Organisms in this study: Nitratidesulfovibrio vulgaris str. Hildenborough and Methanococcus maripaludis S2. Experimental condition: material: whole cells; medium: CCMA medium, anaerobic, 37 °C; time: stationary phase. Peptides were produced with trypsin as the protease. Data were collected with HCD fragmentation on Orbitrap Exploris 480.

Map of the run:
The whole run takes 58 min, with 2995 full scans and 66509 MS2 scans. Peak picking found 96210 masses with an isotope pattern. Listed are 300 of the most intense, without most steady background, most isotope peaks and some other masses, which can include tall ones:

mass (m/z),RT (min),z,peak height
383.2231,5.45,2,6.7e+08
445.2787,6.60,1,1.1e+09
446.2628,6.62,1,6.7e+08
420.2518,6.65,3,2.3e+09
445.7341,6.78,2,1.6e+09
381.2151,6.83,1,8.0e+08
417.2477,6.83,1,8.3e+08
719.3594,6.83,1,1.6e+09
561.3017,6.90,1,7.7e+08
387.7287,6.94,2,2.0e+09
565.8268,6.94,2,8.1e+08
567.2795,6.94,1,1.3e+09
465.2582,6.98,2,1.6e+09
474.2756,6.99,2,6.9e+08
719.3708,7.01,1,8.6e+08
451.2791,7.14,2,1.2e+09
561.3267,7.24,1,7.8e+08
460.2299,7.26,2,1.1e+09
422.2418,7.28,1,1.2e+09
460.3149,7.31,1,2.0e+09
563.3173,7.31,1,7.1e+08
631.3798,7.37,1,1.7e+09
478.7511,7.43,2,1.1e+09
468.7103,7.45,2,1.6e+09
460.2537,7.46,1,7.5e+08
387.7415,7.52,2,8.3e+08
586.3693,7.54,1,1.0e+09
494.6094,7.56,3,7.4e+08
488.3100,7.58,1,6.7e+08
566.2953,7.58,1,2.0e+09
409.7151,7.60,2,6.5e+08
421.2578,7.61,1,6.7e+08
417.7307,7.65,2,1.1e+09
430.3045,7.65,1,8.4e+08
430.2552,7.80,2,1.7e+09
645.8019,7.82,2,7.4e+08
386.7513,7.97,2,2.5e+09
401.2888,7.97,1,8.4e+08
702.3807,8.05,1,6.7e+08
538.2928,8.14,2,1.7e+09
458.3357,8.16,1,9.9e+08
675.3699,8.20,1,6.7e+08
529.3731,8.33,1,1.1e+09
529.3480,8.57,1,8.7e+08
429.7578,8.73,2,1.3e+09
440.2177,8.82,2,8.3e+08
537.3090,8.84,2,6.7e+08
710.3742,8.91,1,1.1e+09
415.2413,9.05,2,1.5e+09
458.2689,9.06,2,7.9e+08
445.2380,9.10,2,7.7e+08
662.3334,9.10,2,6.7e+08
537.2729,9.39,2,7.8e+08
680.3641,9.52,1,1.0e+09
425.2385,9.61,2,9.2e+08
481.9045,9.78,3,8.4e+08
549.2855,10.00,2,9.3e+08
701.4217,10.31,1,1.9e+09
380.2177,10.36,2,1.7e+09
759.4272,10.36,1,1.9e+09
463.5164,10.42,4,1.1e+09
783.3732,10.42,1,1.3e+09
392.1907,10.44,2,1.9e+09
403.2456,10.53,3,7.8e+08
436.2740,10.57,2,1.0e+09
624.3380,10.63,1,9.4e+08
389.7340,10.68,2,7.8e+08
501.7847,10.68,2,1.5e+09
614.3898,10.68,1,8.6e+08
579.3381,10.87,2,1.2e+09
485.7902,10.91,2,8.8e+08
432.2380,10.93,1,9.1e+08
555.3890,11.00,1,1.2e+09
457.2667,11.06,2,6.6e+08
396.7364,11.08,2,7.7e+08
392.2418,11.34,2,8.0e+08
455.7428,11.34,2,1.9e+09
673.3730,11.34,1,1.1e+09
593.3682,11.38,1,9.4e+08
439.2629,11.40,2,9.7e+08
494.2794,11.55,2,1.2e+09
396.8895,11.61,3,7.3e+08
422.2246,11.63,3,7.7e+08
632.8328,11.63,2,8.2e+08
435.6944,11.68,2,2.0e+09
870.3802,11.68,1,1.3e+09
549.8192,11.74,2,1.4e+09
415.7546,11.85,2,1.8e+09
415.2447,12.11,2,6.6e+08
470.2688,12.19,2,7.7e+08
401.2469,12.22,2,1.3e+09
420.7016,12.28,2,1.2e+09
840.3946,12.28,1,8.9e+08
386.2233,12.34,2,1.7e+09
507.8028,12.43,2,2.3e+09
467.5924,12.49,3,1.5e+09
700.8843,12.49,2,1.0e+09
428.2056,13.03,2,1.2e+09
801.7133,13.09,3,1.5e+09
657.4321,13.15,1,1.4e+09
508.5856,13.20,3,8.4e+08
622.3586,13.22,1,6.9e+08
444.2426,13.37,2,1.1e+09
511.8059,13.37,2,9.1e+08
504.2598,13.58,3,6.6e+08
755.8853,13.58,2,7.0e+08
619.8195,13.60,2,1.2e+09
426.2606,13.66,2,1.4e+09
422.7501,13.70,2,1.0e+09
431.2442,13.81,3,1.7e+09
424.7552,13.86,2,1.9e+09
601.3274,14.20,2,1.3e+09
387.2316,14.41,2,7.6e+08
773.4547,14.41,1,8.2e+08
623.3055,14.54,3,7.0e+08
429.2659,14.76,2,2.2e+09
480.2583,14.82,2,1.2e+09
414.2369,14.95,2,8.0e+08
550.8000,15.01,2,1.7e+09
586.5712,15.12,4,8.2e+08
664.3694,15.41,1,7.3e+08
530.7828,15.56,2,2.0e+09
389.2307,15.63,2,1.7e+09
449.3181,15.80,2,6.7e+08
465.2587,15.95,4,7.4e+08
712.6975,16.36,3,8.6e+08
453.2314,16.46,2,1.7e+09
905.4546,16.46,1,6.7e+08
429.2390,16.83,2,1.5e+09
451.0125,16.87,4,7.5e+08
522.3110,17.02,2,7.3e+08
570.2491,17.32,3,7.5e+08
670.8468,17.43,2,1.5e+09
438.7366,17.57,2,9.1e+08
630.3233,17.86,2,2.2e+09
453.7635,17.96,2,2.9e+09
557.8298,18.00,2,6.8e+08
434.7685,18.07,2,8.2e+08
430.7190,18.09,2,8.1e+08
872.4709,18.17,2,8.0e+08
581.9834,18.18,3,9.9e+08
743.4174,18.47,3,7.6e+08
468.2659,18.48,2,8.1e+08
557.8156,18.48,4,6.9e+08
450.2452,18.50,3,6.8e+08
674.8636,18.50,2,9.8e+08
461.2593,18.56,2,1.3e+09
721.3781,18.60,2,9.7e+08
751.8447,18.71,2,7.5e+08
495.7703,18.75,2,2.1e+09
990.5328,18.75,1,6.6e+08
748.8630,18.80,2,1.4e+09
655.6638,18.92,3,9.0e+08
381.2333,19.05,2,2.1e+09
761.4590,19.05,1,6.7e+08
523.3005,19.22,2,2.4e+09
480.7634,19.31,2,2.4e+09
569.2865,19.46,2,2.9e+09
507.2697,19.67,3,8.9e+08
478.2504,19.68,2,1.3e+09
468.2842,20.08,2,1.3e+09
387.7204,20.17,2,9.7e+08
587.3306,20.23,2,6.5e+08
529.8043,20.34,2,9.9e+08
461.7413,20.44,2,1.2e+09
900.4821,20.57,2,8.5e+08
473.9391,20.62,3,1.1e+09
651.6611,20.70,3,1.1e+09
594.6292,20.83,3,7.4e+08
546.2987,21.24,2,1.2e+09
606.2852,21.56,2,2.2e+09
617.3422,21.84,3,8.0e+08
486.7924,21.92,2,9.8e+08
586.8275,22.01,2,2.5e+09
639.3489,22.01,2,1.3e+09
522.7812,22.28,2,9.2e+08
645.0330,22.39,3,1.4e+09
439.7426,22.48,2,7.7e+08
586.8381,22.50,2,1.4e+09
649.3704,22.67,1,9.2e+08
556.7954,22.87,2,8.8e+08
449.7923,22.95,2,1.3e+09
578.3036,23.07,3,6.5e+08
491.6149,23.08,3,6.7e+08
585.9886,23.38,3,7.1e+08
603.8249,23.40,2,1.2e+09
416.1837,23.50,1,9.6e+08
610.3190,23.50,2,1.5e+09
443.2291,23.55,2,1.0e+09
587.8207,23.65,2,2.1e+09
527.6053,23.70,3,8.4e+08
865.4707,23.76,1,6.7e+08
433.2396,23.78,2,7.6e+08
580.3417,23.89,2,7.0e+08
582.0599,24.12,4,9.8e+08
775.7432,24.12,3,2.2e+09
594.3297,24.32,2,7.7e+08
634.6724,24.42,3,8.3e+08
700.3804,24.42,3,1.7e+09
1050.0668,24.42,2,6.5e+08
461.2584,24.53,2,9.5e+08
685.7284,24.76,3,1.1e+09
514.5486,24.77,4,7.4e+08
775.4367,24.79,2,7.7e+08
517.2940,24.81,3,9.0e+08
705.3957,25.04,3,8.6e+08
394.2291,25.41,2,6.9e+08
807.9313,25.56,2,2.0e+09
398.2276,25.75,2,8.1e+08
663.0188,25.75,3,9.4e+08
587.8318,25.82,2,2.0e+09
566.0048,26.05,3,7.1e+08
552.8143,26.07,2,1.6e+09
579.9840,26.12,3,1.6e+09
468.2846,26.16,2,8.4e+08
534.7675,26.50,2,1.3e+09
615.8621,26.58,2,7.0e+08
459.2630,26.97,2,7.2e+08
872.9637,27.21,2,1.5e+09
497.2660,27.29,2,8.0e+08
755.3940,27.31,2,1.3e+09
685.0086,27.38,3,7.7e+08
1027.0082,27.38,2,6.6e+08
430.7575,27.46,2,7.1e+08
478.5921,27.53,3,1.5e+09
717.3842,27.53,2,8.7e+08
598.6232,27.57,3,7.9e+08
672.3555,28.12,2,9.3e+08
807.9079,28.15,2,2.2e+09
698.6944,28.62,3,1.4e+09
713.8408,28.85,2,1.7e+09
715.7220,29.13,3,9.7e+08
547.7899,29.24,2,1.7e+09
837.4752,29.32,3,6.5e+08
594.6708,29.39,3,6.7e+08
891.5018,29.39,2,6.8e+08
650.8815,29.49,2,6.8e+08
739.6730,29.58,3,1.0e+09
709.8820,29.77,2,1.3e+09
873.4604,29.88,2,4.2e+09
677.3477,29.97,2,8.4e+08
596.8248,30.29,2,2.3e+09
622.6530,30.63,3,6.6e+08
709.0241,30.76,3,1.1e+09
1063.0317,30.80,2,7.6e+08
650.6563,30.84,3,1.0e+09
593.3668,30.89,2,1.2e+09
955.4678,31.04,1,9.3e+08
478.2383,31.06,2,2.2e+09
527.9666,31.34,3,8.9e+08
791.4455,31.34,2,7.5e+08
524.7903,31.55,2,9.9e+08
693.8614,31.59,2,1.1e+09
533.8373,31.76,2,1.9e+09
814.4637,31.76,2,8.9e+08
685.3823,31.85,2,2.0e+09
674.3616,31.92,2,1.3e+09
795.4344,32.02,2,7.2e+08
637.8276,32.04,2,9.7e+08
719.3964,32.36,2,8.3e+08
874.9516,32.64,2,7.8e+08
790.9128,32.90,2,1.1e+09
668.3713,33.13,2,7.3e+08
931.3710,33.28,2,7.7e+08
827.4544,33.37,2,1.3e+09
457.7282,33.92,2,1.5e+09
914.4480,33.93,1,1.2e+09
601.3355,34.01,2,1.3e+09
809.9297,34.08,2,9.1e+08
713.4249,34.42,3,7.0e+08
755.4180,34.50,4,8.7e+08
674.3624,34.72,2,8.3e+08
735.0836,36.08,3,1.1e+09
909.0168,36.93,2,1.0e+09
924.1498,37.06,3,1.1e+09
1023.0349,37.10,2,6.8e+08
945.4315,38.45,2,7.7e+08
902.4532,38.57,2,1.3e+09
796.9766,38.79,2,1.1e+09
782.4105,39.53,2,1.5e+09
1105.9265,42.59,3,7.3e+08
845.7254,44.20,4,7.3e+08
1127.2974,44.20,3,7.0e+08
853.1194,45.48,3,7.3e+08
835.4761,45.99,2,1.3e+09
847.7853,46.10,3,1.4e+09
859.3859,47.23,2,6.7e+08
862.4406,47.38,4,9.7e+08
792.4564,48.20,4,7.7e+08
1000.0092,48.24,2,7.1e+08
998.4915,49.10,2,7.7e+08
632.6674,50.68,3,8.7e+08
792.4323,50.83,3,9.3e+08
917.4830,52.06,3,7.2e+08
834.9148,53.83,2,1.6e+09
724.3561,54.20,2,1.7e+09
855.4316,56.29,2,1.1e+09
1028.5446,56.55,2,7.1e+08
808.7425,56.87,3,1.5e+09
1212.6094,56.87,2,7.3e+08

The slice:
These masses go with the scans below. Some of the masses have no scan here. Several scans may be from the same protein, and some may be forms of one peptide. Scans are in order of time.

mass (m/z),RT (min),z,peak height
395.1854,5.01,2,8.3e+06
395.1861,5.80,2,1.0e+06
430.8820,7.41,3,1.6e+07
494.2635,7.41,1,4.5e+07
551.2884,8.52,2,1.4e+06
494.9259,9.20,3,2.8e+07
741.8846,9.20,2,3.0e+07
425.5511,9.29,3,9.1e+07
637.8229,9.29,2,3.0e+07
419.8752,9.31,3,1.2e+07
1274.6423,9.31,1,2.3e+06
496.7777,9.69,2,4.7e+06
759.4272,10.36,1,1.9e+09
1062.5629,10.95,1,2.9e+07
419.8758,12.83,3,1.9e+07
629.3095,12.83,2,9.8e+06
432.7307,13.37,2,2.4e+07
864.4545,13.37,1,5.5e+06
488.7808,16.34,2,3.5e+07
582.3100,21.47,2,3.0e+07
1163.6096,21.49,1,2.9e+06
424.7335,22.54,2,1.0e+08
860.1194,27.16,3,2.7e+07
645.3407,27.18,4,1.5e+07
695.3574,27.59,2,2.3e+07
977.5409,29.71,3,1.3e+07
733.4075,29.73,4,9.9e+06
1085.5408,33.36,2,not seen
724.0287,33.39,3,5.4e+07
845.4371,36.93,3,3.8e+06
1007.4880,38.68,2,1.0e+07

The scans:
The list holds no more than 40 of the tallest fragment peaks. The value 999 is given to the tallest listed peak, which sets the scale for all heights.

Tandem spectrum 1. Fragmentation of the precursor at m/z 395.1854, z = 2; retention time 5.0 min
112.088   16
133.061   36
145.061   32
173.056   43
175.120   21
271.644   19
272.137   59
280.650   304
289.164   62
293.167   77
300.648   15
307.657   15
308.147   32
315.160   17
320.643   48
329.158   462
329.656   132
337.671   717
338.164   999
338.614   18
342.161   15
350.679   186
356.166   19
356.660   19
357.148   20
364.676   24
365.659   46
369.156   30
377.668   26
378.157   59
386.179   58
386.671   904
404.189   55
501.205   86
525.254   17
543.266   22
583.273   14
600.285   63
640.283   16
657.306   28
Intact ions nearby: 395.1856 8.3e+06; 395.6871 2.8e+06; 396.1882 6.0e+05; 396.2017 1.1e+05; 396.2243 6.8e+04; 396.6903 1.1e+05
Rank 1: DGGRDRN (high, 90%)
From: Polyribonucleotide nucleotidyltransferase (pnp, Q72ER6, Nitratidesulfovibrio vulgaris)
Interpreted peaks: y1+ (133.061) | y2+ (289.164) | y3+ (404.189) | y4++ (280.650) | y6++ (337.671) | b2+ (173.056) | b4+ (386.179) | b5+ (501.205) | b6+ (657.306) | b6++ (329.158) | y2-NH3+ (272.137) | y4-NH3+ (543.266) | y4-H2O++ (271.644) | y5-NH3+ (600.285) | y5-NH3++ (300.648) | b4-NH3+ (369.156) | b6-NH3+ (640.283) | b6-NH3++ (320.643) | a2+ (145.061) | p-NH3++ (386.671) | R-NH3 immonium (112.088)

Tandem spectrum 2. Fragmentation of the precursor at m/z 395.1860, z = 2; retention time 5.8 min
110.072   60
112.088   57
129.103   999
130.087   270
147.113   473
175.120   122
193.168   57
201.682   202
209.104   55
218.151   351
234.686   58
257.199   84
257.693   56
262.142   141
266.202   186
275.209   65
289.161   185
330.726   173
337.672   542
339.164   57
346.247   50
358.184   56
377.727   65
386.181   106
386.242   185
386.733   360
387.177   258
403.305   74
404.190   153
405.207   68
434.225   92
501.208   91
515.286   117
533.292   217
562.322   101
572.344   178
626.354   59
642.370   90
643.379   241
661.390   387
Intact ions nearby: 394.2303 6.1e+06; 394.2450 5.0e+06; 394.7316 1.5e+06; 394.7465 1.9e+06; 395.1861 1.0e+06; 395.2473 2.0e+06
Rank 1: DGGRDGGR (low, 60%)
From: Polyribonucleotide nucleotidyltransferase (pnp, Q72ER6, Nitratidesulfovibrio vulgaris), if the peptide is right
Interpreted peaks: y1+ (175.120) | y3+ (289.161) | y4+ (404.190) | y7++ (337.672) | b4+ (386.181) | b5+ (501.208) | a4+ (358.184) | R-NH3 immonium (112.088)

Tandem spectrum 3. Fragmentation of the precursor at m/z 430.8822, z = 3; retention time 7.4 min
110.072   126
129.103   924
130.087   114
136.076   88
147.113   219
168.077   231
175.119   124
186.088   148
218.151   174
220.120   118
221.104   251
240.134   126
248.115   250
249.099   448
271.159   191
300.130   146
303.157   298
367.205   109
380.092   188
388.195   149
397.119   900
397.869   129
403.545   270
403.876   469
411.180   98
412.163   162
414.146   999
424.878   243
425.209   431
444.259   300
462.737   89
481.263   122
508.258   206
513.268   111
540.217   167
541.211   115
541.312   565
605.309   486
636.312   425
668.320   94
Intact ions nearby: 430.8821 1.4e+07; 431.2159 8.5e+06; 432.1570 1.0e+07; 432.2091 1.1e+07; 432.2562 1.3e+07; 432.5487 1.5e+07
Rank 1: QHYEKPSVM[Oxidation]R (very high, 99%)
From: Small ribosomal subunit protein bS21 (rpsU, Q72B46, Nitratidesulfovibrio vulgaris)
Interpreted peaks: y1+ (175.119) | y4+ (508.258) | y5+ (605.309) | y5++ (303.157) | y6++ (367.205) | y8++ (513.268) | y9+++ (388.195) | y4-CH4SO+ (444.259) | y5-CH4SO+ (541.312) | y5-CH4SO++ (271.159) | y8-CH4SO++ (481.263) | b2-H2O+ (248.115) | b2-NH3+ (249.099) | b3-H2O+ (411.180) | b3-NH3+ (412.163) | b4-H2O+ (540.217) | b4-NH3+ (541.211) | b5-H2O+ (668.320) | p-H2O+++ (424.878) | p-NH3+++ (425.209) | H immonium (110.072) | Y immonium (136.076)

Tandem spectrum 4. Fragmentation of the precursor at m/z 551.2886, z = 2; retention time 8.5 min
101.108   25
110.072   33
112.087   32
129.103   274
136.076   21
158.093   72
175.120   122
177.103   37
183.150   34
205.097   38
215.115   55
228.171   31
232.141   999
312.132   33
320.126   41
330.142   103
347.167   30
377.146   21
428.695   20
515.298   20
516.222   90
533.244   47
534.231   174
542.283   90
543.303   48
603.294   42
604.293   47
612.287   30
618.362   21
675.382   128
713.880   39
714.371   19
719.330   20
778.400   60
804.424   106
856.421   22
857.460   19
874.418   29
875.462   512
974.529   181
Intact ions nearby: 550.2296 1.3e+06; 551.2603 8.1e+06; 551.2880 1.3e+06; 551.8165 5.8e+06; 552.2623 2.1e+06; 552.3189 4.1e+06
Rank 1: RDGGRRDGGR (very low, 25%) or RDGGRRGDGR (very low, 15%)
The order of two neighbouring residues is in doubt.
From: Polyribonucleotide nucleotidyltransferase (pnp, Q72ER6, Nitratidesulfovibrio vulgaris), if the peptide is right
Interpreted peaks, assuming the first: y1+ (175.120) | y2+ (232.141) | b5+ (542.283) | y1-NH3+ (158.093) | y2-NH3+ (215.115) | b3-NH3+ (312.132) | R-NH3 immonium (112.087)
Probably co-isolated: KVAEGTASIAR (2+), giving b2+ (228.171) | y6+ (618.362) | y7+ (675.382) | y8+ (804.424) | y9+ (875.462) | y10+ (974.529)

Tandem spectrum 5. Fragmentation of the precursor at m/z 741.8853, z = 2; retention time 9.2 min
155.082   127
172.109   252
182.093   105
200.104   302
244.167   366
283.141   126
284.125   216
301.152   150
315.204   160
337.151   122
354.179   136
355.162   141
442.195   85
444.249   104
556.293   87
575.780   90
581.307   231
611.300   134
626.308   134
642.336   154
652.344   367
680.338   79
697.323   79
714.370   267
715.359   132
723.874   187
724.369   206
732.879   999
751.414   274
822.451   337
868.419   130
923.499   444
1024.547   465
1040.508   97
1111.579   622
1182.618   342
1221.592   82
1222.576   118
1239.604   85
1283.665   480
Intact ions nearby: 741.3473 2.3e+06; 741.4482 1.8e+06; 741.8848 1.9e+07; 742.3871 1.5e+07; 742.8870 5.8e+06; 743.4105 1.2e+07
Rank 1: QATASTTAVAHEAPK (very high, 99%)
From: Lipoprotein, putative (DVU_3125, Q726I2, Nitratidesulfovibrio vulgaris)
Interpreted peaks: y2+ (244.167) | y3+ (315.204) | y4+ (444.249) | y5+ (581.307) | y6+ (652.344) | y7+ (751.414) | y8+ (822.451) | y9+ (923.499) | y10+ (1024.547) | y11+ (1111.579) | y11++ (556.293) | y12+ (1182.618) | y13+ (1283.665) | y13++ (642.336) | b2+ (200.104) | b3+ (301.152) | b13+ (1239.604) | b2-H2O+ (182.093) | b3-H2O+ (283.141) | b3-NH3+ (284.125) | b4-H2O+ (354.179) | b4-NH3+ (355.162) | b5-NH3+ (442.195) | b12-H2O++ (575.780) | b13-H2O+ (1221.592) | b13-NH3+ (1222.576) | b13-H2O++ (611.300) | a2+ (172.109) | p-H2O++ (732.879)

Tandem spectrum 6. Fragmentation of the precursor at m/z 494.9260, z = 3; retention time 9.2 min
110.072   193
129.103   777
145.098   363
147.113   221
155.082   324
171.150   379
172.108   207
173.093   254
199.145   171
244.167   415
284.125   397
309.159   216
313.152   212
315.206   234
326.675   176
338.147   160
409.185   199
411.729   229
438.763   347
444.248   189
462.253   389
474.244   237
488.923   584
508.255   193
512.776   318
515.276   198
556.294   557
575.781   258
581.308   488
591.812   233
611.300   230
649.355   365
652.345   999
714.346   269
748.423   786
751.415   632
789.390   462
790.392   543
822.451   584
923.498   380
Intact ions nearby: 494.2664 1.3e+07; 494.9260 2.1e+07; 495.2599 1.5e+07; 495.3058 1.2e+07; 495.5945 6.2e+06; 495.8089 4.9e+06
Same neutral mass as scan 5, at another charge and at about the same time. The peaks in common include that scan's y3+, y4+, y5+, y6+, y7+, y8+, y9+ and y11++.
Rank 1: QATASTTAVAHEAPK (very high, 99%)
From: Lipoprotein, putative (DVU_3125, Q726I2, Nitratidesulfovibrio vulgaris)
Interpreted peaks: y1+ (147.113) | y2+ (244.167) | y3+ (315.206) | y4+ (444.248) | y5+ (581.308) | y6+ (652.345) | y6++ (326.675) | y7+ (751.415) | y8+ (822.451) | y8++ (411.729) | y9+ (923.498) | y9++ (462.253) | y10++ (512.776) | y11++ (556.294) | y12++ (591.812) | y1-H2O+ (129.103) | b3-NH3+ (284.125) | b8-H2O+ (714.346) | b12-H2O++ (575.781) | b13-H2O++ (611.300) | a2+ (172.108) | p-H2O+++ (488.923) | int(AT-CO) (145.098) | int(AT-H2O) (155.082) | int(AT) (173.093) | int(AHE) (338.147) | int(AHEA) (409.185) | H immonium (110.072)

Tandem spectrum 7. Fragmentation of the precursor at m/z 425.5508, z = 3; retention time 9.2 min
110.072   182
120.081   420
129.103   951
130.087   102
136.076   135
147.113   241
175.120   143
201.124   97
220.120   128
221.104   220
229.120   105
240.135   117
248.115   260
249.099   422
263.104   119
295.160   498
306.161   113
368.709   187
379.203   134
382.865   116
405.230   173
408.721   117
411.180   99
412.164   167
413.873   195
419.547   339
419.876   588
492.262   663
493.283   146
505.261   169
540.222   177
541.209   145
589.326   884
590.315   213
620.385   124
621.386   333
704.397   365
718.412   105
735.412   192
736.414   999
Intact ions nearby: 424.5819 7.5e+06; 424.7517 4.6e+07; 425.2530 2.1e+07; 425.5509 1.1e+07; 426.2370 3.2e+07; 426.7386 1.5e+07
Against scan 3, this peptide measures about 15.99 Da lighter. Shared peaks include scan 3's y1+. Shifted by that mass, divided by the ion's charge: scan 3's y4+ to 492.262, y5++ to 295.160, y8++ to 505.261, y9+++ to 382.865.
Rank 1: QHYEKPSVMR (very high, 99%)
From: Small ribosomal subunit protein bS21 (rpsU, Q72B46, Nitratidesulfovibrio vulgaris)
Interpreted peaks: y1+ (175.120) | y2+ (306.161) | y3+ (405.230) | y4+ (492.262) | y5++ (295.160) | y8++ (505.261) | y9+++ (382.865) | b2-H2O+ (248.115) | b2-NH3+ (249.099) | b3-H2O+ (411.180) | b3-NH3+ (412.164) | b4-H2O+ (540.222) | b4-NH3+ (541.209) | p-H2O+++ (419.547) | p-NH3+++ (419.876) | H immonium (110.072) | Y immonium (136.076)

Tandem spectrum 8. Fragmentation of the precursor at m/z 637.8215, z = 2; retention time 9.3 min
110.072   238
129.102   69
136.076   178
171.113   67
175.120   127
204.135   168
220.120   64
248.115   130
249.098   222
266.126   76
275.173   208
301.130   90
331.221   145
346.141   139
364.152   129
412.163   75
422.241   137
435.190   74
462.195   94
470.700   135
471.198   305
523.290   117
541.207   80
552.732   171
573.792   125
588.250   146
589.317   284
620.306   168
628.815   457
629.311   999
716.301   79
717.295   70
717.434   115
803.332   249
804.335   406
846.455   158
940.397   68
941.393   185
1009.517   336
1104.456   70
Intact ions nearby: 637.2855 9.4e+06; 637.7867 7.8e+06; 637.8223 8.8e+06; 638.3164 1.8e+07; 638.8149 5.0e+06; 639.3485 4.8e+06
Rank 1: QHYEKPSVMR (very high, 99%)
From: Small ribosomal subunit protein bS21 (rpsU, Q72B46, Nitratidesulfovibrio vulgaris)
Interpreted peaks: y1+ (175.120) | y5+ (589.317) | y7+ (846.455) | y8+ (1009.517) | y9++ (573.792) | b2+ (266.126) | b2-H2O+ (248.115) | b2-NH3+ (249.098) | b3-NH3+ (412.163) | b4-NH3+ (541.207) | p-H2O++ (628.815) | p-NH3++ (629.311) | int(HY) (301.130) | H immonium (110.072) | Y immonium (136.076)

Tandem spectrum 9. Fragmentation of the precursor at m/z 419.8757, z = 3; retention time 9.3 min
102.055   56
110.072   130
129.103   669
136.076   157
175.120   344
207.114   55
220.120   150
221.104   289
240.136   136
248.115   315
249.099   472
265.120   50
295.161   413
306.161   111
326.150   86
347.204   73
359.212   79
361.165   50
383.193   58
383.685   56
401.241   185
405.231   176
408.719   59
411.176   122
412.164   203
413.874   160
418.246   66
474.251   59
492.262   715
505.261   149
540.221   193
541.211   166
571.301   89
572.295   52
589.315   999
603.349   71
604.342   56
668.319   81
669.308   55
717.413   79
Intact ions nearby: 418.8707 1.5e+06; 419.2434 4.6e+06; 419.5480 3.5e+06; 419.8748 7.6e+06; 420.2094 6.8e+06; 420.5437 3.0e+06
Compared with scan 8, this peptide measures about 17.02 Da lighter. Shared peaks include scan 8's y1+ and y5+. Moved by the same mass: scan 8's b2+ to 249.099.
Rank 1: [Gln->pyro-Glu]-QHYEKPSVMR (very high, 99%)
From: Small ribosomal subunit protein bS21 (rpsU, Q72B46, Nitratidesulfovibrio vulgaris)
Interpreted peaks: y1+ (175.120) | y2+ (306.161) | y3+ (405.231) | y4+ (492.262) | y5+ (589.315) | y5++ (295.161) | y6+ (717.413) | y6++ (359.212) | y8++ (505.261) | b2+ (249.099) | b3+ (412.164) | b4+ (541.211) | b5+ (669.308) | b6++ (383.685) | y4-H2O+ (474.251) | y5-H2O+ (571.301) | y5-NH3+ (572.295) | b5-H2O++ (326.150) | a2+ (221.104) | p-H2O+++ (413.874) | E immonium (102.055) | H immonium (110.072) | Y immonium (136.076)

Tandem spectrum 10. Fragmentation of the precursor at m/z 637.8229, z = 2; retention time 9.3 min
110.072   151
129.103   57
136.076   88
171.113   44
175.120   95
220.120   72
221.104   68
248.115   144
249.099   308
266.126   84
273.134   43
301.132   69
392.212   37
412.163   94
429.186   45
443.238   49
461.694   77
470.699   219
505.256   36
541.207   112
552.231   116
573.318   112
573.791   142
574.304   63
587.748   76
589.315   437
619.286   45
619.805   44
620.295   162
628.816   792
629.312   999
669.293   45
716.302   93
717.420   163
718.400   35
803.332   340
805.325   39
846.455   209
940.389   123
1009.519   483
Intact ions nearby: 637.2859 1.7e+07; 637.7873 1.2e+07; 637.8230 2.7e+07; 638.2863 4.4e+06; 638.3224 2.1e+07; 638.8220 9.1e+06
The same precursor as scan 8 and at about the same time. Recurring here: scan 8's b2+, y1+, y5+, y7+, y8+ and y9++.
Rank 1: QHYEKPSVMR (very high, 99%)
From: Small ribosomal subunit protein bS21 (rpsU, Q72B46, Nitratidesulfovibrio vulgaris)
Interpreted peaks: y1+ (175.120) | y5+ (589.315) | y7+ (846.455) | y8+ (1009.519) | y9++ (573.791) | b2+ (266.126) | b3+ (429.186) | b2-H2O+ (248.115) | b2-NH3+ (249.099) | b3-NH3+ (412.163) | b4-NH3+ (541.207) | p-H2O++ (628.816) | p-NH3++ (629.312) | int(HY-CO) (273.134) | int(HY) (301.132) | H immonium (110.072) | Y immonium (136.076)

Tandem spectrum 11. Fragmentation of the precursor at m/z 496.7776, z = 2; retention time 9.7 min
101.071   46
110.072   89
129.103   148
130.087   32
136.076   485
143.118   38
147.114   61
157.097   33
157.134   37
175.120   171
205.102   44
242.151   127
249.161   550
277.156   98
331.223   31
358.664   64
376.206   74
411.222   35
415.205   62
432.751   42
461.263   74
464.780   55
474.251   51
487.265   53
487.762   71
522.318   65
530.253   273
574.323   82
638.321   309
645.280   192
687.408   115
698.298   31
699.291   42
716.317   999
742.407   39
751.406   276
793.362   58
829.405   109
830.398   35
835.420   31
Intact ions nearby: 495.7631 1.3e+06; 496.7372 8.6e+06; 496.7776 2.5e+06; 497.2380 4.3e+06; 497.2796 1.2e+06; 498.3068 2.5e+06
Rank 1: AGILSEM[Oxidation]KK (very high, 99%)
From: Small ribosomal subunit protein bS21 (rpsU, Q72B46, Nitratidesulfovibrio vulgaris)
Interpreted peaks: y1+ (147.114) | y5+ (638.321) | y6+ (751.406) | y6++ (376.206) | y7++ (432.751) | y8++ (461.263) | b3+ (242.151) | y1-H2O+ (129.103) | y1-NH3+ (130.087) | y5-CH4SO+ (574.323) | y6-CH4SO+ (687.408) | a2+ (101.071) | p-CH4SO++ (464.780)
Probably co-isolated: YIADSHMR (2+), giving y1+ (175.120) | b2+ (277.156) | y4+ (530.253) | y5+ (645.280) | y6+ (716.317) | y7+ (829.405)

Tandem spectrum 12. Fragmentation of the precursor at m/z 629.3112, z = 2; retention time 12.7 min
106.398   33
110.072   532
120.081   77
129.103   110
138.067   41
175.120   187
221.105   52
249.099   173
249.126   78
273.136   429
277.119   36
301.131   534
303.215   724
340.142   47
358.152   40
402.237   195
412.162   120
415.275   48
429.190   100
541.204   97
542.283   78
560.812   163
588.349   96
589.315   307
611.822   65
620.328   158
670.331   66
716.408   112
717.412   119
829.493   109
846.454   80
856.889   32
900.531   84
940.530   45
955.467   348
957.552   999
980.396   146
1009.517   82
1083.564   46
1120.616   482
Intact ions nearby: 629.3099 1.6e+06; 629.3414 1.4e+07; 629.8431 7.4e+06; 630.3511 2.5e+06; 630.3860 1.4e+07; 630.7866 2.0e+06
Same neutral mass as scan 9, at another charge, but 3 min later. Recurring here: scan 9's b2+, b3+, b4+, y1+, y5+ and y6+.
Rank 1: [Gln->pyro-Glu]-QHYEKPSVMR (very high, 99%)
From: Small ribosomal subunit protein bS21 (rpsU, Q72B46, Nitratidesulfovibrio vulgaris)
Interpreted peaks: y1+ (175.120) | y5+ (589.315) | y6+ (717.412) | y7+ (846.454) | y8+ (1009.517) | b2+ (249.099) | b3+ (412.162) | b4+ (541.204) | a2+ (221.105) | H immonium (110.072)
Probably co-isolated: HYGALQGLDKR (2+), giving b2+ (301.131) | y2+ (303.215) | b3+ (358.152) | b4+ (429.190) | y5+ (588.349) | b6+ (670.331) | y6+ (716.408) | y7+ (829.493) | y8+ (900.531) | b9+ (955.467) | y9+ (957.552) | b10+ (1083.564) | y10+ (1120.616)

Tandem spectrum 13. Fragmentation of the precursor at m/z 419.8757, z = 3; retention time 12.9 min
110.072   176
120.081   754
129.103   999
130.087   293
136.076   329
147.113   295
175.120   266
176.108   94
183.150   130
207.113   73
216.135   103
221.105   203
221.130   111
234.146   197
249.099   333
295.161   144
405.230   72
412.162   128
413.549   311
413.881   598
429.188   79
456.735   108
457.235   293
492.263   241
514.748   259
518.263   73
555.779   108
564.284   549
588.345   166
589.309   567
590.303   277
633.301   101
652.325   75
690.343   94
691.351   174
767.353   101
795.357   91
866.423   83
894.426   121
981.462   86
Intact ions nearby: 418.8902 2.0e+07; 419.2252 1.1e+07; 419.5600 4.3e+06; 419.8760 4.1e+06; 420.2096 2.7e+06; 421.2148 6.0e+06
Same precursor as scan 9, but 4 min later. The peaks in common include that scan's b2+, b3+, y1+, y3+, y4+, y5+ and y5++.
Rank 1: [Gln->pyro-Glu]-QHYEKPSVMR (very high, 99%)
From: Small ribosomal subunit protein bS21 (rpsU, Q72B46, Nitratidesulfovibrio vulgaris)
Interpreted peaks: y1+ (175.120) | y3+ (405.230) | y4+ (492.263) | y5+ (589.309) | y5++ (295.161) | b2+ (249.099) | b3+ (412.162) | a2+ (221.105) | int(YEKP) (518.263) | H immonium (110.072) | Y immonium (136.076)

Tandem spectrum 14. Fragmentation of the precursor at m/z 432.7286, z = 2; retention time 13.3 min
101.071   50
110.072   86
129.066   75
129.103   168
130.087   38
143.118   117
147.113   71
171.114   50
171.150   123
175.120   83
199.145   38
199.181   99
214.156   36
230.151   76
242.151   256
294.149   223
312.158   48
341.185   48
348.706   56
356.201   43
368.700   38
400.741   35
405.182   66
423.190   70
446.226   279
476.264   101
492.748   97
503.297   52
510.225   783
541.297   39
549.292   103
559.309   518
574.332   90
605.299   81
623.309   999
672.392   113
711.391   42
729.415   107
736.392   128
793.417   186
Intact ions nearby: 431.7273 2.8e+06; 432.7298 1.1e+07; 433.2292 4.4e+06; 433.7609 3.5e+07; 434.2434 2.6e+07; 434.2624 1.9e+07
Compared with scan 11, the neutral mass is about 128.10 Da lighter. Shared peaks include scan 11's b3+ and y1+. Shifted by that mass, divided by the ion's charge: that scan's y5+ to 510.225 (y4+ here), y6+ to 623.309 (y5+ here), y6++ to 312.158 (y5++ here), y7++ to 368.700 (y6++ here).
Rank 1: AGILSEM[Oxidation]K (high, 90%)
From: Small ribosomal subunit protein bS21 (rpsU, Q72B46, Nitratidesulfovibrio vulgaris)
Interpreted peaks: y1+ (147.113) | y2+ (294.149) | y3+ (423.190) | y4+ (510.225) | y5+ (623.309) | y5++ (312.158) | y6+ (736.392) | y6++ (368.700) | y7+ (793.417) | b2+ (129.066) | b3+ (242.151) | y1-H2O+ (129.103) | y1-NH3+ (130.087) | y2-CH4SO+ (230.151) | y3-H2O+ (405.182) | y4-CH4SO+ (446.226) | y5-CH4SO+ (559.309) | y5-H2O+ (605.299) | y6-CH4SO+ (672.392) | y7-CH4SO+ (729.415) | a2+ (101.071) | a3+ (214.156) | int(GI-CO) (143.118) | int(GI) (171.114)

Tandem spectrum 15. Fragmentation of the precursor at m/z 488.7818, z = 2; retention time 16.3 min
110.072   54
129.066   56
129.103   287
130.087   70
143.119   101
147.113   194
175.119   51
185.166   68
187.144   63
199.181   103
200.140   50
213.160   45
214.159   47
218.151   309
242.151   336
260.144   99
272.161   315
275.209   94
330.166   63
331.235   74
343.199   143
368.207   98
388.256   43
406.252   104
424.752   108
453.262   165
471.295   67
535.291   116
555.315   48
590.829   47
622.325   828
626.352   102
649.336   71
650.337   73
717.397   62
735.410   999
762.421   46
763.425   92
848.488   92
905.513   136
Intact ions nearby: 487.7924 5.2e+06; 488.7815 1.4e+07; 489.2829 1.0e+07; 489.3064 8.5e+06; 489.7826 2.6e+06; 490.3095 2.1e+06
Compared with scan 11, this peptide measures about 15.99 Da lighter. Shared peaks include scan 11's b3+ and y1+. Moved by the same mass, divided by the ion's charge: that scan's y5+ to 622.325, y6+ to 735.410, y6++ to 368.207, y7++ to 424.752, y8++ to 453.262.
Rank 1: AGILSEMKK (very high, 99%)
From: Small ribosomal subunit protein bS21 (rpsU, Q72B46, Nitratidesulfovibrio vulgaris)
Interpreted peaks: y1+ (147.113) | y2+ (275.209) | y3+ (406.252) | y4+ (535.291) | y5+ (622.325) | y6+ (735.410) | y6++ (368.207) | y7+ (848.488) | y7++ (424.752) | y8+ (905.513) | y8++ (453.262) | b2+ (129.066) | b3+ (242.151) | y1-H2O+ (129.103) | y1-NH3+ (130.087) | y6-H2O+ (717.397) | int(MK) (260.144) | int(LSE) (330.166)

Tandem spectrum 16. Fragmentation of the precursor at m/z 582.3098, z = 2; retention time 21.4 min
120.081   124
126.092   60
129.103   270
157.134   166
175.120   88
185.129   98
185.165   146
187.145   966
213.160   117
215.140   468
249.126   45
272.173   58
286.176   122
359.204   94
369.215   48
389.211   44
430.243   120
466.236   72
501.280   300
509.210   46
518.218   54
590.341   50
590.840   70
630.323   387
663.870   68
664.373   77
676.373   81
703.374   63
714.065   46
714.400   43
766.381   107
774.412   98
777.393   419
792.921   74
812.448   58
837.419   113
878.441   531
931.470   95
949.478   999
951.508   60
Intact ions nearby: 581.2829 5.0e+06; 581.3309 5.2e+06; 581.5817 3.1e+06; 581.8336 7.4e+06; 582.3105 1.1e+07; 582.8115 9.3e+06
Rank 1: TLATFEAASPR (very high, 99%)
From: Lipoprotein, putative (DVU_3125, Q726I2, Nitratidesulfovibrio vulgaris)
Interpreted peaks: y1+ (175.120) | y2+ (272.173) | y3+ (359.204) | y4+ (430.243) | y5+ (501.280) | y6+ (630.323) | y7+ (777.393) | y8+ (878.441) | y9+ (949.478) | b2+ (215.140) | b3+ (286.176) | y9-H2O+ (931.470) | y9-H2O++ (466.236) | b4-H2O+ (369.215) | a2+ (187.145) | int(LA-CO) (157.134) | int(LA) (185.129) | int(TF) (249.126) | F immonium (120.081)

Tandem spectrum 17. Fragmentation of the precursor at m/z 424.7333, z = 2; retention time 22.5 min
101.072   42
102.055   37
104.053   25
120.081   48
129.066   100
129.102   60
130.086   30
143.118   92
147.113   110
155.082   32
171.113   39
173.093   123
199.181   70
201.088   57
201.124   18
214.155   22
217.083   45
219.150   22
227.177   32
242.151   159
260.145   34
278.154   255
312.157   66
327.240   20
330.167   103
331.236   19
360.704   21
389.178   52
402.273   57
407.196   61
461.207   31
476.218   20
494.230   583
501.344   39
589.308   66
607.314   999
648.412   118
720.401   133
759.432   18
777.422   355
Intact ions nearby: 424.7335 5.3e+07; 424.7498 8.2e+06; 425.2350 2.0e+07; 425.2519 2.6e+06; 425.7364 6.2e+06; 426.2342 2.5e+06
Against scan 14, this peptide measures about 15.99 Da lighter. Recurring here: that scan's b2+, b3+ and y1+. Shifted by that mass: that scan's y2+ to 278.154, y3+ to 407.196, y4+ to 494.230, y5+ to 607.314, y6+ to 720.401.
Rank 1: AGILSEMK (very high, 99%)
From: Small ribosomal subunit protein bS21 (rpsU, Q72B46, Nitratidesulfovibrio vulgaris)
Interpreted peaks: y1+ (147.113) | y2+ (278.154) | y3+ (407.196) | y4+ (494.230) | y5+ (607.314) | y6+ (720.401) | y6++ (360.704) | y7+ (777.422) | b2+ (129.066) | b3+ (242.151) | y1-H2O+ (129.102) | y1-NH3+ (130.086) | y2-H2O+ (260.145) | y4-H2O+ (476.218) | y5-H2O+ (589.308) | a2+ (101.072) | a3+ (214.155) | int(GI-CO) (143.118) | int(GI) (171.113) | int(IL-CO) (199.181) | int(LS) (201.124) | int(SE) (217.083) | int(IL) (227.177) | int(LSE-H2O) (312.157) | int(LSE) (330.167) | int(LSEM) (461.207) | E immonium (102.055) | M immonium (104.053)
Probably co-isolated: AEFVAALK (2+), giving b2+ (201.088) | y3+ (331.236) | y4+ (402.273) | y5+ (501.344) | y6+ (648.412)

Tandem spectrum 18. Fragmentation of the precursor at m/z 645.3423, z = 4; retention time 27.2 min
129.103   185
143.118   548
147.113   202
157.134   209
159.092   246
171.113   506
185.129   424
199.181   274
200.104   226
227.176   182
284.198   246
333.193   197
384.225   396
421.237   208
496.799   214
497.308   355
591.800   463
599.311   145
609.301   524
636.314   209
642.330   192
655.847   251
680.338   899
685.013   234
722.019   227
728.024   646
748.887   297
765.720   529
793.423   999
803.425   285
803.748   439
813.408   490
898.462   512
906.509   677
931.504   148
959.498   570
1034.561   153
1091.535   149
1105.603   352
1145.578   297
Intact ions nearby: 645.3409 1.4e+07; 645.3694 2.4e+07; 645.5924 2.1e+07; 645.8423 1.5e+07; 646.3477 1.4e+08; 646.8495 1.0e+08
Rank 1: AVLLEEQGIEWKPEDTARPSGPR (high, 90%)
From: Polyribonucleotide nucleotidyltransferase (pnp, Q72ER6, Nitratidesulfovibrio vulgaris)
Interpreted peaks: y8++ (421.237) | y11++ (591.800) | y12++ (655.847) | y13++ (748.887) | y14++ (813.408) | y16++ (898.462) | y16+++ (599.311) | y18+++ (685.013) | y19++ (1091.535) | y19+++ (728.024) | y20+++ (765.720) | b2+ (171.113) | b3+ (284.198) | y4-NH3++ (200.104) | b21-NH3++ (1145.578) | a2+ (143.118) | int(LL-CO) (199.181) | int(LL) (227.176) | W immonium (159.092)
Probably co-isolated: IAAQLLAGNGFSK (2+), giving y1+ (147.113) | b2+ (185.129) | b4+ (384.225) | b5+ (497.308) | y6+ (609.301) | y7+ (680.338) | y8+ (793.423) | y9+ (906.509) | y10+ (1034.561) | y11+ (1105.603)

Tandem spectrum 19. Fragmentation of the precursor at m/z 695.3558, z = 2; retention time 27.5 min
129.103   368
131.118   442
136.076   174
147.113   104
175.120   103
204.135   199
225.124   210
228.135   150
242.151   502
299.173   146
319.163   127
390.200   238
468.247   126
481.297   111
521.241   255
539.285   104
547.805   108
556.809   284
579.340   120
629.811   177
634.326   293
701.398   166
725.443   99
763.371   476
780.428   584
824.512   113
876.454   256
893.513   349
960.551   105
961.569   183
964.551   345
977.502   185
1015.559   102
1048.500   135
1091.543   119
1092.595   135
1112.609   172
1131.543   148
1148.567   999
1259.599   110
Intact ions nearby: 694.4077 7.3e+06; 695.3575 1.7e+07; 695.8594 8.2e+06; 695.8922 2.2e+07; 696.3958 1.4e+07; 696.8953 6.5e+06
Rank 1: LQGNTLELMADGK (high, 90%)
From: Lipoprotein, putative (DVU_3125, Q726I2, Nitratidesulfovibrio vulgaris)
Interpreted peaks: y1+ (147.113) | y2+ (204.135) | y3+ (319.163) | y4+ (390.200) | y5+ (521.241) | y6+ (634.326) | y7+ (763.371) | y8+ (876.454) | y9+ (977.502) | y10+ (1091.543) | y11+ (1148.567) | b2+ (242.151) | b3+ (299.173) | y1-H2O+ (129.103) | y11-NH3+ (1131.543) | y12-NH3+ (1259.599) | y12-H2O++ (629.811) | b2-NH3+ (225.124)
Probably co-isolated: IGGAQAIGALAYGTK (2+), giving b3+ (228.135) | y4+ (468.247) | y5+ (539.285) | y8+ (780.428) | y9+ (893.513) | y10+ (964.551)

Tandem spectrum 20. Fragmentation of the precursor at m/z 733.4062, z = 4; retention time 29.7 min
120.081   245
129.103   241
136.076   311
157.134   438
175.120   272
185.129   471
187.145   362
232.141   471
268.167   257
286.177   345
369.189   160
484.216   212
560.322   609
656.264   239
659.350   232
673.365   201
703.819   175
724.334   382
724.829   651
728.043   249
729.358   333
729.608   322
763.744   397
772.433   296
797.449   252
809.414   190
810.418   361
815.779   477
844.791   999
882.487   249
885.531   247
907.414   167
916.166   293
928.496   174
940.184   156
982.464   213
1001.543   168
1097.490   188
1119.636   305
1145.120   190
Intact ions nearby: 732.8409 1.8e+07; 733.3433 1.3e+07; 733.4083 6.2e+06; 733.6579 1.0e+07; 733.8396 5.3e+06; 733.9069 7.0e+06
Rank 1: LATLSGVAITRYPNQPEPHLILQADGR (high, 90%)
From: Lipoprotein, putative (DVU_3125, Q726I2, Nitratidesulfovibrio vulgaris)
Interpreted peaks: y1+ (175.120) | y2+ (232.141) | y6+ (659.350) | y7+ (772.433) | y8+ (885.531) | y10+ (1119.636) | y10++ (560.322) | y12++ (673.365) | y20++ (1145.120) | y20+++ (763.744) | y22+++ (815.779) | y23+++ (844.791) | y24+++ (882.487) | y25+++ (916.166) | b2+ (185.129) | b3+ (286.177) | b3-H2O+ (268.167) | a2+ (157.134) | Y immonium (136.076)
Probably co-isolated: RPDDGDWWYVR (2+), giving b3+ (369.189) | b4+ (484.216) | b6+ (656.264) | y5+ (809.414)

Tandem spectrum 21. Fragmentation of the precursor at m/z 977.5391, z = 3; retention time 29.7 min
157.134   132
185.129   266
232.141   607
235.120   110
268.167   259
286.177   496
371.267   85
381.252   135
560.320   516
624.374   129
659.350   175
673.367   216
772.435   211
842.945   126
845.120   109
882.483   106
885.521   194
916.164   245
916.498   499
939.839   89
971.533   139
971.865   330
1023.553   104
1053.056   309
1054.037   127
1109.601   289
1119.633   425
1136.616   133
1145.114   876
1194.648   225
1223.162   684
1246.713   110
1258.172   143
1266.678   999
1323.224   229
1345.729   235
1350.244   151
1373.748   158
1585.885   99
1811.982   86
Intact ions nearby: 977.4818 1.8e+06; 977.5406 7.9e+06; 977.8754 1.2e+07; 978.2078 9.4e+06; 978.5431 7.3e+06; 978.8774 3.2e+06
The same neutral mass as scan 20, in a different charge state and at about the same time. The peaks in common include that scan's y7+, y8+, y10+, y10++, y12++, y20++, y24+++ and y25+++.
Rank 1: LATLSGVAITRYPNQPEPHLILQADGR (very high, 99%)
From: Lipoprotein, putative (DVU_3125, Q726I2, Nitratidesulfovibrio vulgaris)
Interpreted peaks: y2+ (232.141) | y6+ (659.350) | y7+ (772.435) | y8+ (885.521) | y10+ (1119.633) | y10++ (560.320) | y12+ (1345.729) | y12++ (673.367) | y15++ (842.945) | y18++ (1053.056) | y19++ (1109.601) | y20++ (1145.114) | y21++ (1194.648) | y22++ (1223.162) | y23++ (1266.678) | y24++ (1323.224) | y24+++ (882.483) | y25++ (1373.748) | y25+++ (916.164) | y26+++ (939.839) | b2+ (185.129) | b3+ (286.177) | b12+ (1246.713) | b15+ (1585.885) | b17+ (1811.982) | b19++ (1023.553) | b25++ (1350.244) | y23-NH3++ (1258.172) | b3-H2O+ (268.167) | b4-H2O+ (381.252) | b7-H2O+ (624.374) | a2+ (157.134) | p-H2O+++ (971.533) | p-NH3+++ (971.865) | int(PH) (235.120) | y25+++ iso1 (916.498)

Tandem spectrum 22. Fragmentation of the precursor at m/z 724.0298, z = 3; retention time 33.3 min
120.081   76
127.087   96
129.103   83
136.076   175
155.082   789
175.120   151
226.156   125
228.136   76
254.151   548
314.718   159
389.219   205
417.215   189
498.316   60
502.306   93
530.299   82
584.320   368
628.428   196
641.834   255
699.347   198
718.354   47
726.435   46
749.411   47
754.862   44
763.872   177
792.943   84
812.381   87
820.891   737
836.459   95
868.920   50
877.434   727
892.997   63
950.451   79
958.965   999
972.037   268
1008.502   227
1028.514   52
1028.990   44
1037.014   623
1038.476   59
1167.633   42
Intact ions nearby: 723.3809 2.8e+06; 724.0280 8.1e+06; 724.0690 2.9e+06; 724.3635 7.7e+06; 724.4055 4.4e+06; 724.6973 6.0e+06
Rank 1: PGVYLNEDDYNFDIALRR (very high, 99%)
From: Small ribosomal subunit protein bS21 (rpsU, Q72B46, Nitratidesulfovibrio vulgaris)
Interpreted peaks: y1+ (175.120) | y5+ (628.428) | y5++ (314.718) | y9+ (1167.633) | y9++ (584.320) | y10++ (641.834) | y11++ (699.347) | y12++ (763.872) | y13++ (820.891) | y14++ (877.434) | y15++ (958.965) | y16++ (1008.502) | y17++ (1037.014) | b2+ (155.082) | b3+ (254.151) | b4+ (417.215) | b5+ (530.299) | y4-NH3+ (498.316) | y6-NH3+ (726.435) | y12-H2O++ (754.862) | y13-NH3++ (812.381) | y14-NH3++ (868.920) | y15-NH3++ (950.451) | a2+ (127.087) | a3+ (226.156) | a4+ (389.219) | a5+ (502.306) | p-NH3+++ (718.354) | int(LN) (228.136) | F immonium (120.081) | Y immonium (136.076)

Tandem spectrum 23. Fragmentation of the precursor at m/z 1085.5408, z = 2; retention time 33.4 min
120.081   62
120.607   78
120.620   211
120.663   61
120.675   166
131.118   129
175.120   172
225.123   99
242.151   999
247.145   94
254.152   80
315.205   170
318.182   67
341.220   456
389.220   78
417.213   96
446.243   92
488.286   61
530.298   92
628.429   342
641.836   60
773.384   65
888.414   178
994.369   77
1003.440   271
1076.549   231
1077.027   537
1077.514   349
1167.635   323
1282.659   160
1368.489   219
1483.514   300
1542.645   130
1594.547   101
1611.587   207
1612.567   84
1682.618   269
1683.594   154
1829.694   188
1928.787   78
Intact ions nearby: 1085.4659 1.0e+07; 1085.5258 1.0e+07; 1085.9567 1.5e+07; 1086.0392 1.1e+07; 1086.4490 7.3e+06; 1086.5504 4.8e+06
Same neutral mass as scan 22, in a different charge state and at about the same time. The peaks in common include scan 22's b3+, b4+, b5+, y1+, y5+, y9+ and y10++.
Rank 1: PGVYLNEDDYNFDIALRR (high, 90%)
From: Small ribosomal subunit protein bS21 (rpsU, Q72B46, Nitratidesulfovibrio vulgaris)
Interpreted peaks: y1+ (175.120) | y5+ (628.429) | y9+ (1167.635) | y10+ (1282.659) | y10++ (641.836) | b3+ (254.152) | b4+ (417.213) | b5+ (530.298) | b7+ (773.384) | b8+ (888.414) | b9+ (1003.440) | b13+ (1542.645) | a4+ (389.220) | p-NH3++ (1077.027) | F immonium (120.081)

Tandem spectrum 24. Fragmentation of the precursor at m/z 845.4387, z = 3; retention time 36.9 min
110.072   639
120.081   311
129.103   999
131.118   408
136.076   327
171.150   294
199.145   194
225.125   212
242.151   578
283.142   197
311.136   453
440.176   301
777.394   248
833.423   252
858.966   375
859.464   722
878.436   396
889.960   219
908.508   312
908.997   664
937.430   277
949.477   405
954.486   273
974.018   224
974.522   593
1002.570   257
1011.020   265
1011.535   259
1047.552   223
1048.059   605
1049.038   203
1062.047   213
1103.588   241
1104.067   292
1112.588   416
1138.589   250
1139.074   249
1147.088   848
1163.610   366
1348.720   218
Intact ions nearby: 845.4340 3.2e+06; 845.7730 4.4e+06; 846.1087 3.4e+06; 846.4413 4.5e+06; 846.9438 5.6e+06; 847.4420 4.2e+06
Compared with scan 16, this peptide measures about 1370.69 Da heavier. Recurring here: scan 16's y7+, y8+ and y9+.
Rank 1: LQGNTLELMADGKTLATFEAASPR (high, 90%)
From: Lipoprotein, putative (DVU_3125, Q726I2, Nitratidesulfovibrio vulgaris)
Interpreted peaks: y7+ (777.394) | y8+ (878.436) | y9+ (949.477) | y11+ (1163.610) | y13+ (1348.720) | y16++ (833.423) | y17++ (889.960) | y18++ (954.486) | y19++ (1011.020) | y22++ (1147.088) | b2+ (242.151) | b2-NH3+ (225.125) | F immonium (120.081)

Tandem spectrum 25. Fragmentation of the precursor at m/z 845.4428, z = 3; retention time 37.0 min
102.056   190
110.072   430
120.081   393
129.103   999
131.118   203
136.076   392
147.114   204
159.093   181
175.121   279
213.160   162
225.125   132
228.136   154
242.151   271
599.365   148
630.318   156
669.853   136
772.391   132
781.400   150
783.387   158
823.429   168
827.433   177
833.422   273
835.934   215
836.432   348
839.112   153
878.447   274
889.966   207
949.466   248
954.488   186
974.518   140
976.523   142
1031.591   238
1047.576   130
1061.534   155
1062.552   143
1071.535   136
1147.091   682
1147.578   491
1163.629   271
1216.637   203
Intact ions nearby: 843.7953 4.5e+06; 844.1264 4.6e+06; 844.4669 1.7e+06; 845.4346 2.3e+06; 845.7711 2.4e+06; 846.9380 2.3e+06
The same precursor as scan 24 and at about the same time. Recurring here: that scan's b2+, y8+, y9+, y16++, y17++, y18++ and y22++.
Rank 1: LQGNTLELMADGKTLATFEAASPR (high, 90%)
From: Lipoprotein, putative (DVU_3125, Q726I2, Nitratidesulfovibrio vulgaris)
Interpreted peaks: y1+ (175.121) | y6+ (630.318) | y8+ (878.447) | y9+ (949.466) | y10+ (1062.552) | y16++ (833.422) | y17++ (889.966) | y18++ (954.488) | y20++ (1061.534) | y22++ (1147.091) | b2+ (242.151) | b10+ (1071.535) | b2-NH3+ (225.125) | E immonium (102.056) | F immonium (120.081)

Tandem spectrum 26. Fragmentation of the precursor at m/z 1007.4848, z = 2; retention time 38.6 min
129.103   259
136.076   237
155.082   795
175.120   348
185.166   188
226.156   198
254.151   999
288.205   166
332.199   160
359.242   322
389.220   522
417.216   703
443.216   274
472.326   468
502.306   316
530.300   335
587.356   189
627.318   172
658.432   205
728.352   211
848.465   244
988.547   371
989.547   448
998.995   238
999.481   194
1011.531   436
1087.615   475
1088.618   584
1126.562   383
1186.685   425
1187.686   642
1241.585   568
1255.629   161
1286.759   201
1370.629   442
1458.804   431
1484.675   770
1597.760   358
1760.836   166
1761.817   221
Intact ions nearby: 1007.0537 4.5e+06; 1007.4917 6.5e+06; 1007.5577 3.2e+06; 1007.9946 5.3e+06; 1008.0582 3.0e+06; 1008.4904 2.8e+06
Against scan 23, the neutral mass is about 156.11 Da lighter. Shared peaks include scan 23's b3+, b4+, b5+ and y1+. Moved by the same mass: scan 23's y5+ to 472.326 (y4+ here), y9+ to 1011.531 (y8+ here), y10+ to 1126.562 (y9+ here).
Rank 1: PGVYLNEDDYNFDIALR (very high, 99%)
From: Small ribosomal subunit protein bS21 (rpsU, Q72B46, Nitratidesulfovibrio vulgaris)
Interpreted peaks: y1+ (175.120) | y2+ (288.205) | y3+ (359.242) | y4+ (472.326) | y5+ (587.356) | y7+ (848.465) | y8+ (1011.531) | y9+ (1126.562) | y10+ (1241.585) | y11+ (1370.629) | y12+ (1484.675) | y13+ (1597.760) | y14+ (1760.836) | b2+ (155.082) | b3+ (254.151) | b4+ (417.216) | b5+ (530.300) | b6-NH3+ (627.318) | a3+ (226.156) | a4+ (389.220) | a5+ (502.306) | Y immonium (136.076)

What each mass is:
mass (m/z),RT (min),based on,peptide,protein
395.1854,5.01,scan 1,DGGRDRN,pnp
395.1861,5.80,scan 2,DGGRDGGR (uncertain),"pnp, if the peptide is right"
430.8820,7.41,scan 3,QHYEKPSVM[Oxidation]R,rpsU
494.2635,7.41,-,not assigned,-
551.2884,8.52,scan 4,RDGGRRDGGR (only a guess),"pnp, if the peptide is right"
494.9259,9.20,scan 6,QATASTTAVAHEAPK,"Lipoprotein, putative (Q726I2)"
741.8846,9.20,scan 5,QATASTTAVAHEAPK,"Lipoprotein, putative (Q726I2)"
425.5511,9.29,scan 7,QHYEKPSVMR,rpsU
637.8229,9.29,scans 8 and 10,QHYEKPSVMR,rpsU
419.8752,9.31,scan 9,[Gln->pyro-Glu]-QHYEKPSVMR,rpsU
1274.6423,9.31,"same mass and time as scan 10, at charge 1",QHYEKPSVMR,rpsU
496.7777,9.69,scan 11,AGILSEM[Oxidation]KK,rpsU
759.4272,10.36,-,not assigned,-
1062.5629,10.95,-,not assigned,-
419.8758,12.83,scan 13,[Gln->pyro-Glu]-QHYEKPSVMR,rpsU
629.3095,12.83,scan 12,[Gln->pyro-Glu]-QHYEKPSVMR,rpsU
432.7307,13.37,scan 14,AGILSEM[Oxidation]K,rpsU
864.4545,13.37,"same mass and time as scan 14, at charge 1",AGILSEM[Oxidation]K,rpsU
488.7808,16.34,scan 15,AGILSEMKK,rpsU
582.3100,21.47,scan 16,TLATFEAASPR,"Lipoprotein, putative (Q726I2)"
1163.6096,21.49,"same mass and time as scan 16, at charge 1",TLATFEAASPR,"Lipoprotein, putative (Q726I2)"
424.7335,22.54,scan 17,AGILSEMK,rpsU
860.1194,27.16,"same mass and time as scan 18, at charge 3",AVLLEEQGIEWKPEDTARPSGPR,pnp
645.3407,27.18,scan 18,AVLLEEQGIEWKPEDTARPSGPR,pnp
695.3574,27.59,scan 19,LQGNTLELMADGK,"Lipoprotein, putative (Q726I2)"
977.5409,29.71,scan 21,LATLSGVAITRYPNQPEPHLILQADGR,"Lipoprotein, putative (Q726I2)"
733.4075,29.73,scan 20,LATLSGVAITRYPNQPEPHLILQADGR,"Lipoprotein, putative (Q726I2)"
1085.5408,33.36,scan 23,PGVYLNEDDYNFDIALRR,rpsU
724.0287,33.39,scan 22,PGVYLNEDDYNFDIALRR,rpsU
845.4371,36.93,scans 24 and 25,LQGNTLELMADGKTLATFEAASPR,"Lipoprotein, putative (Q726I2)"
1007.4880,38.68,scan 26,PGVYLNEDDYNFDIALR,rpsU

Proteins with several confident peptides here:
- Scans 1 and 18: 2 peptides of Polyribonucleotide nucleotidyltransferase (pnp, Q72ER6, Nitratidesulfovibrio vulgaris). These scans cover residues 696-718 and 754-760 of its 760 residues. Scans 2 and 4 may belong here too.
- Scans 3, 7, 8, 9, 10, 11, 12, 13, 14, 15, 17, 22, 23 and 26: 5 peptides of Small ribosomal subunit protein bS21 (rpsU, Q72B46, Nitratidesulfovibrio vulgaris). These scans cover residues 5-22, 30-38 and 40-49 of its 70 residues.
- Scans 5, 6, 16, 19, 20, 21, 24 and 25: 5 peptides of Lipoprotein, putative (DVU_3125, Q726I2, Nitratidesulfovibrio vulgaris). These scans cover residues 77-91, 102-128 and 183-206 of its 206 residues.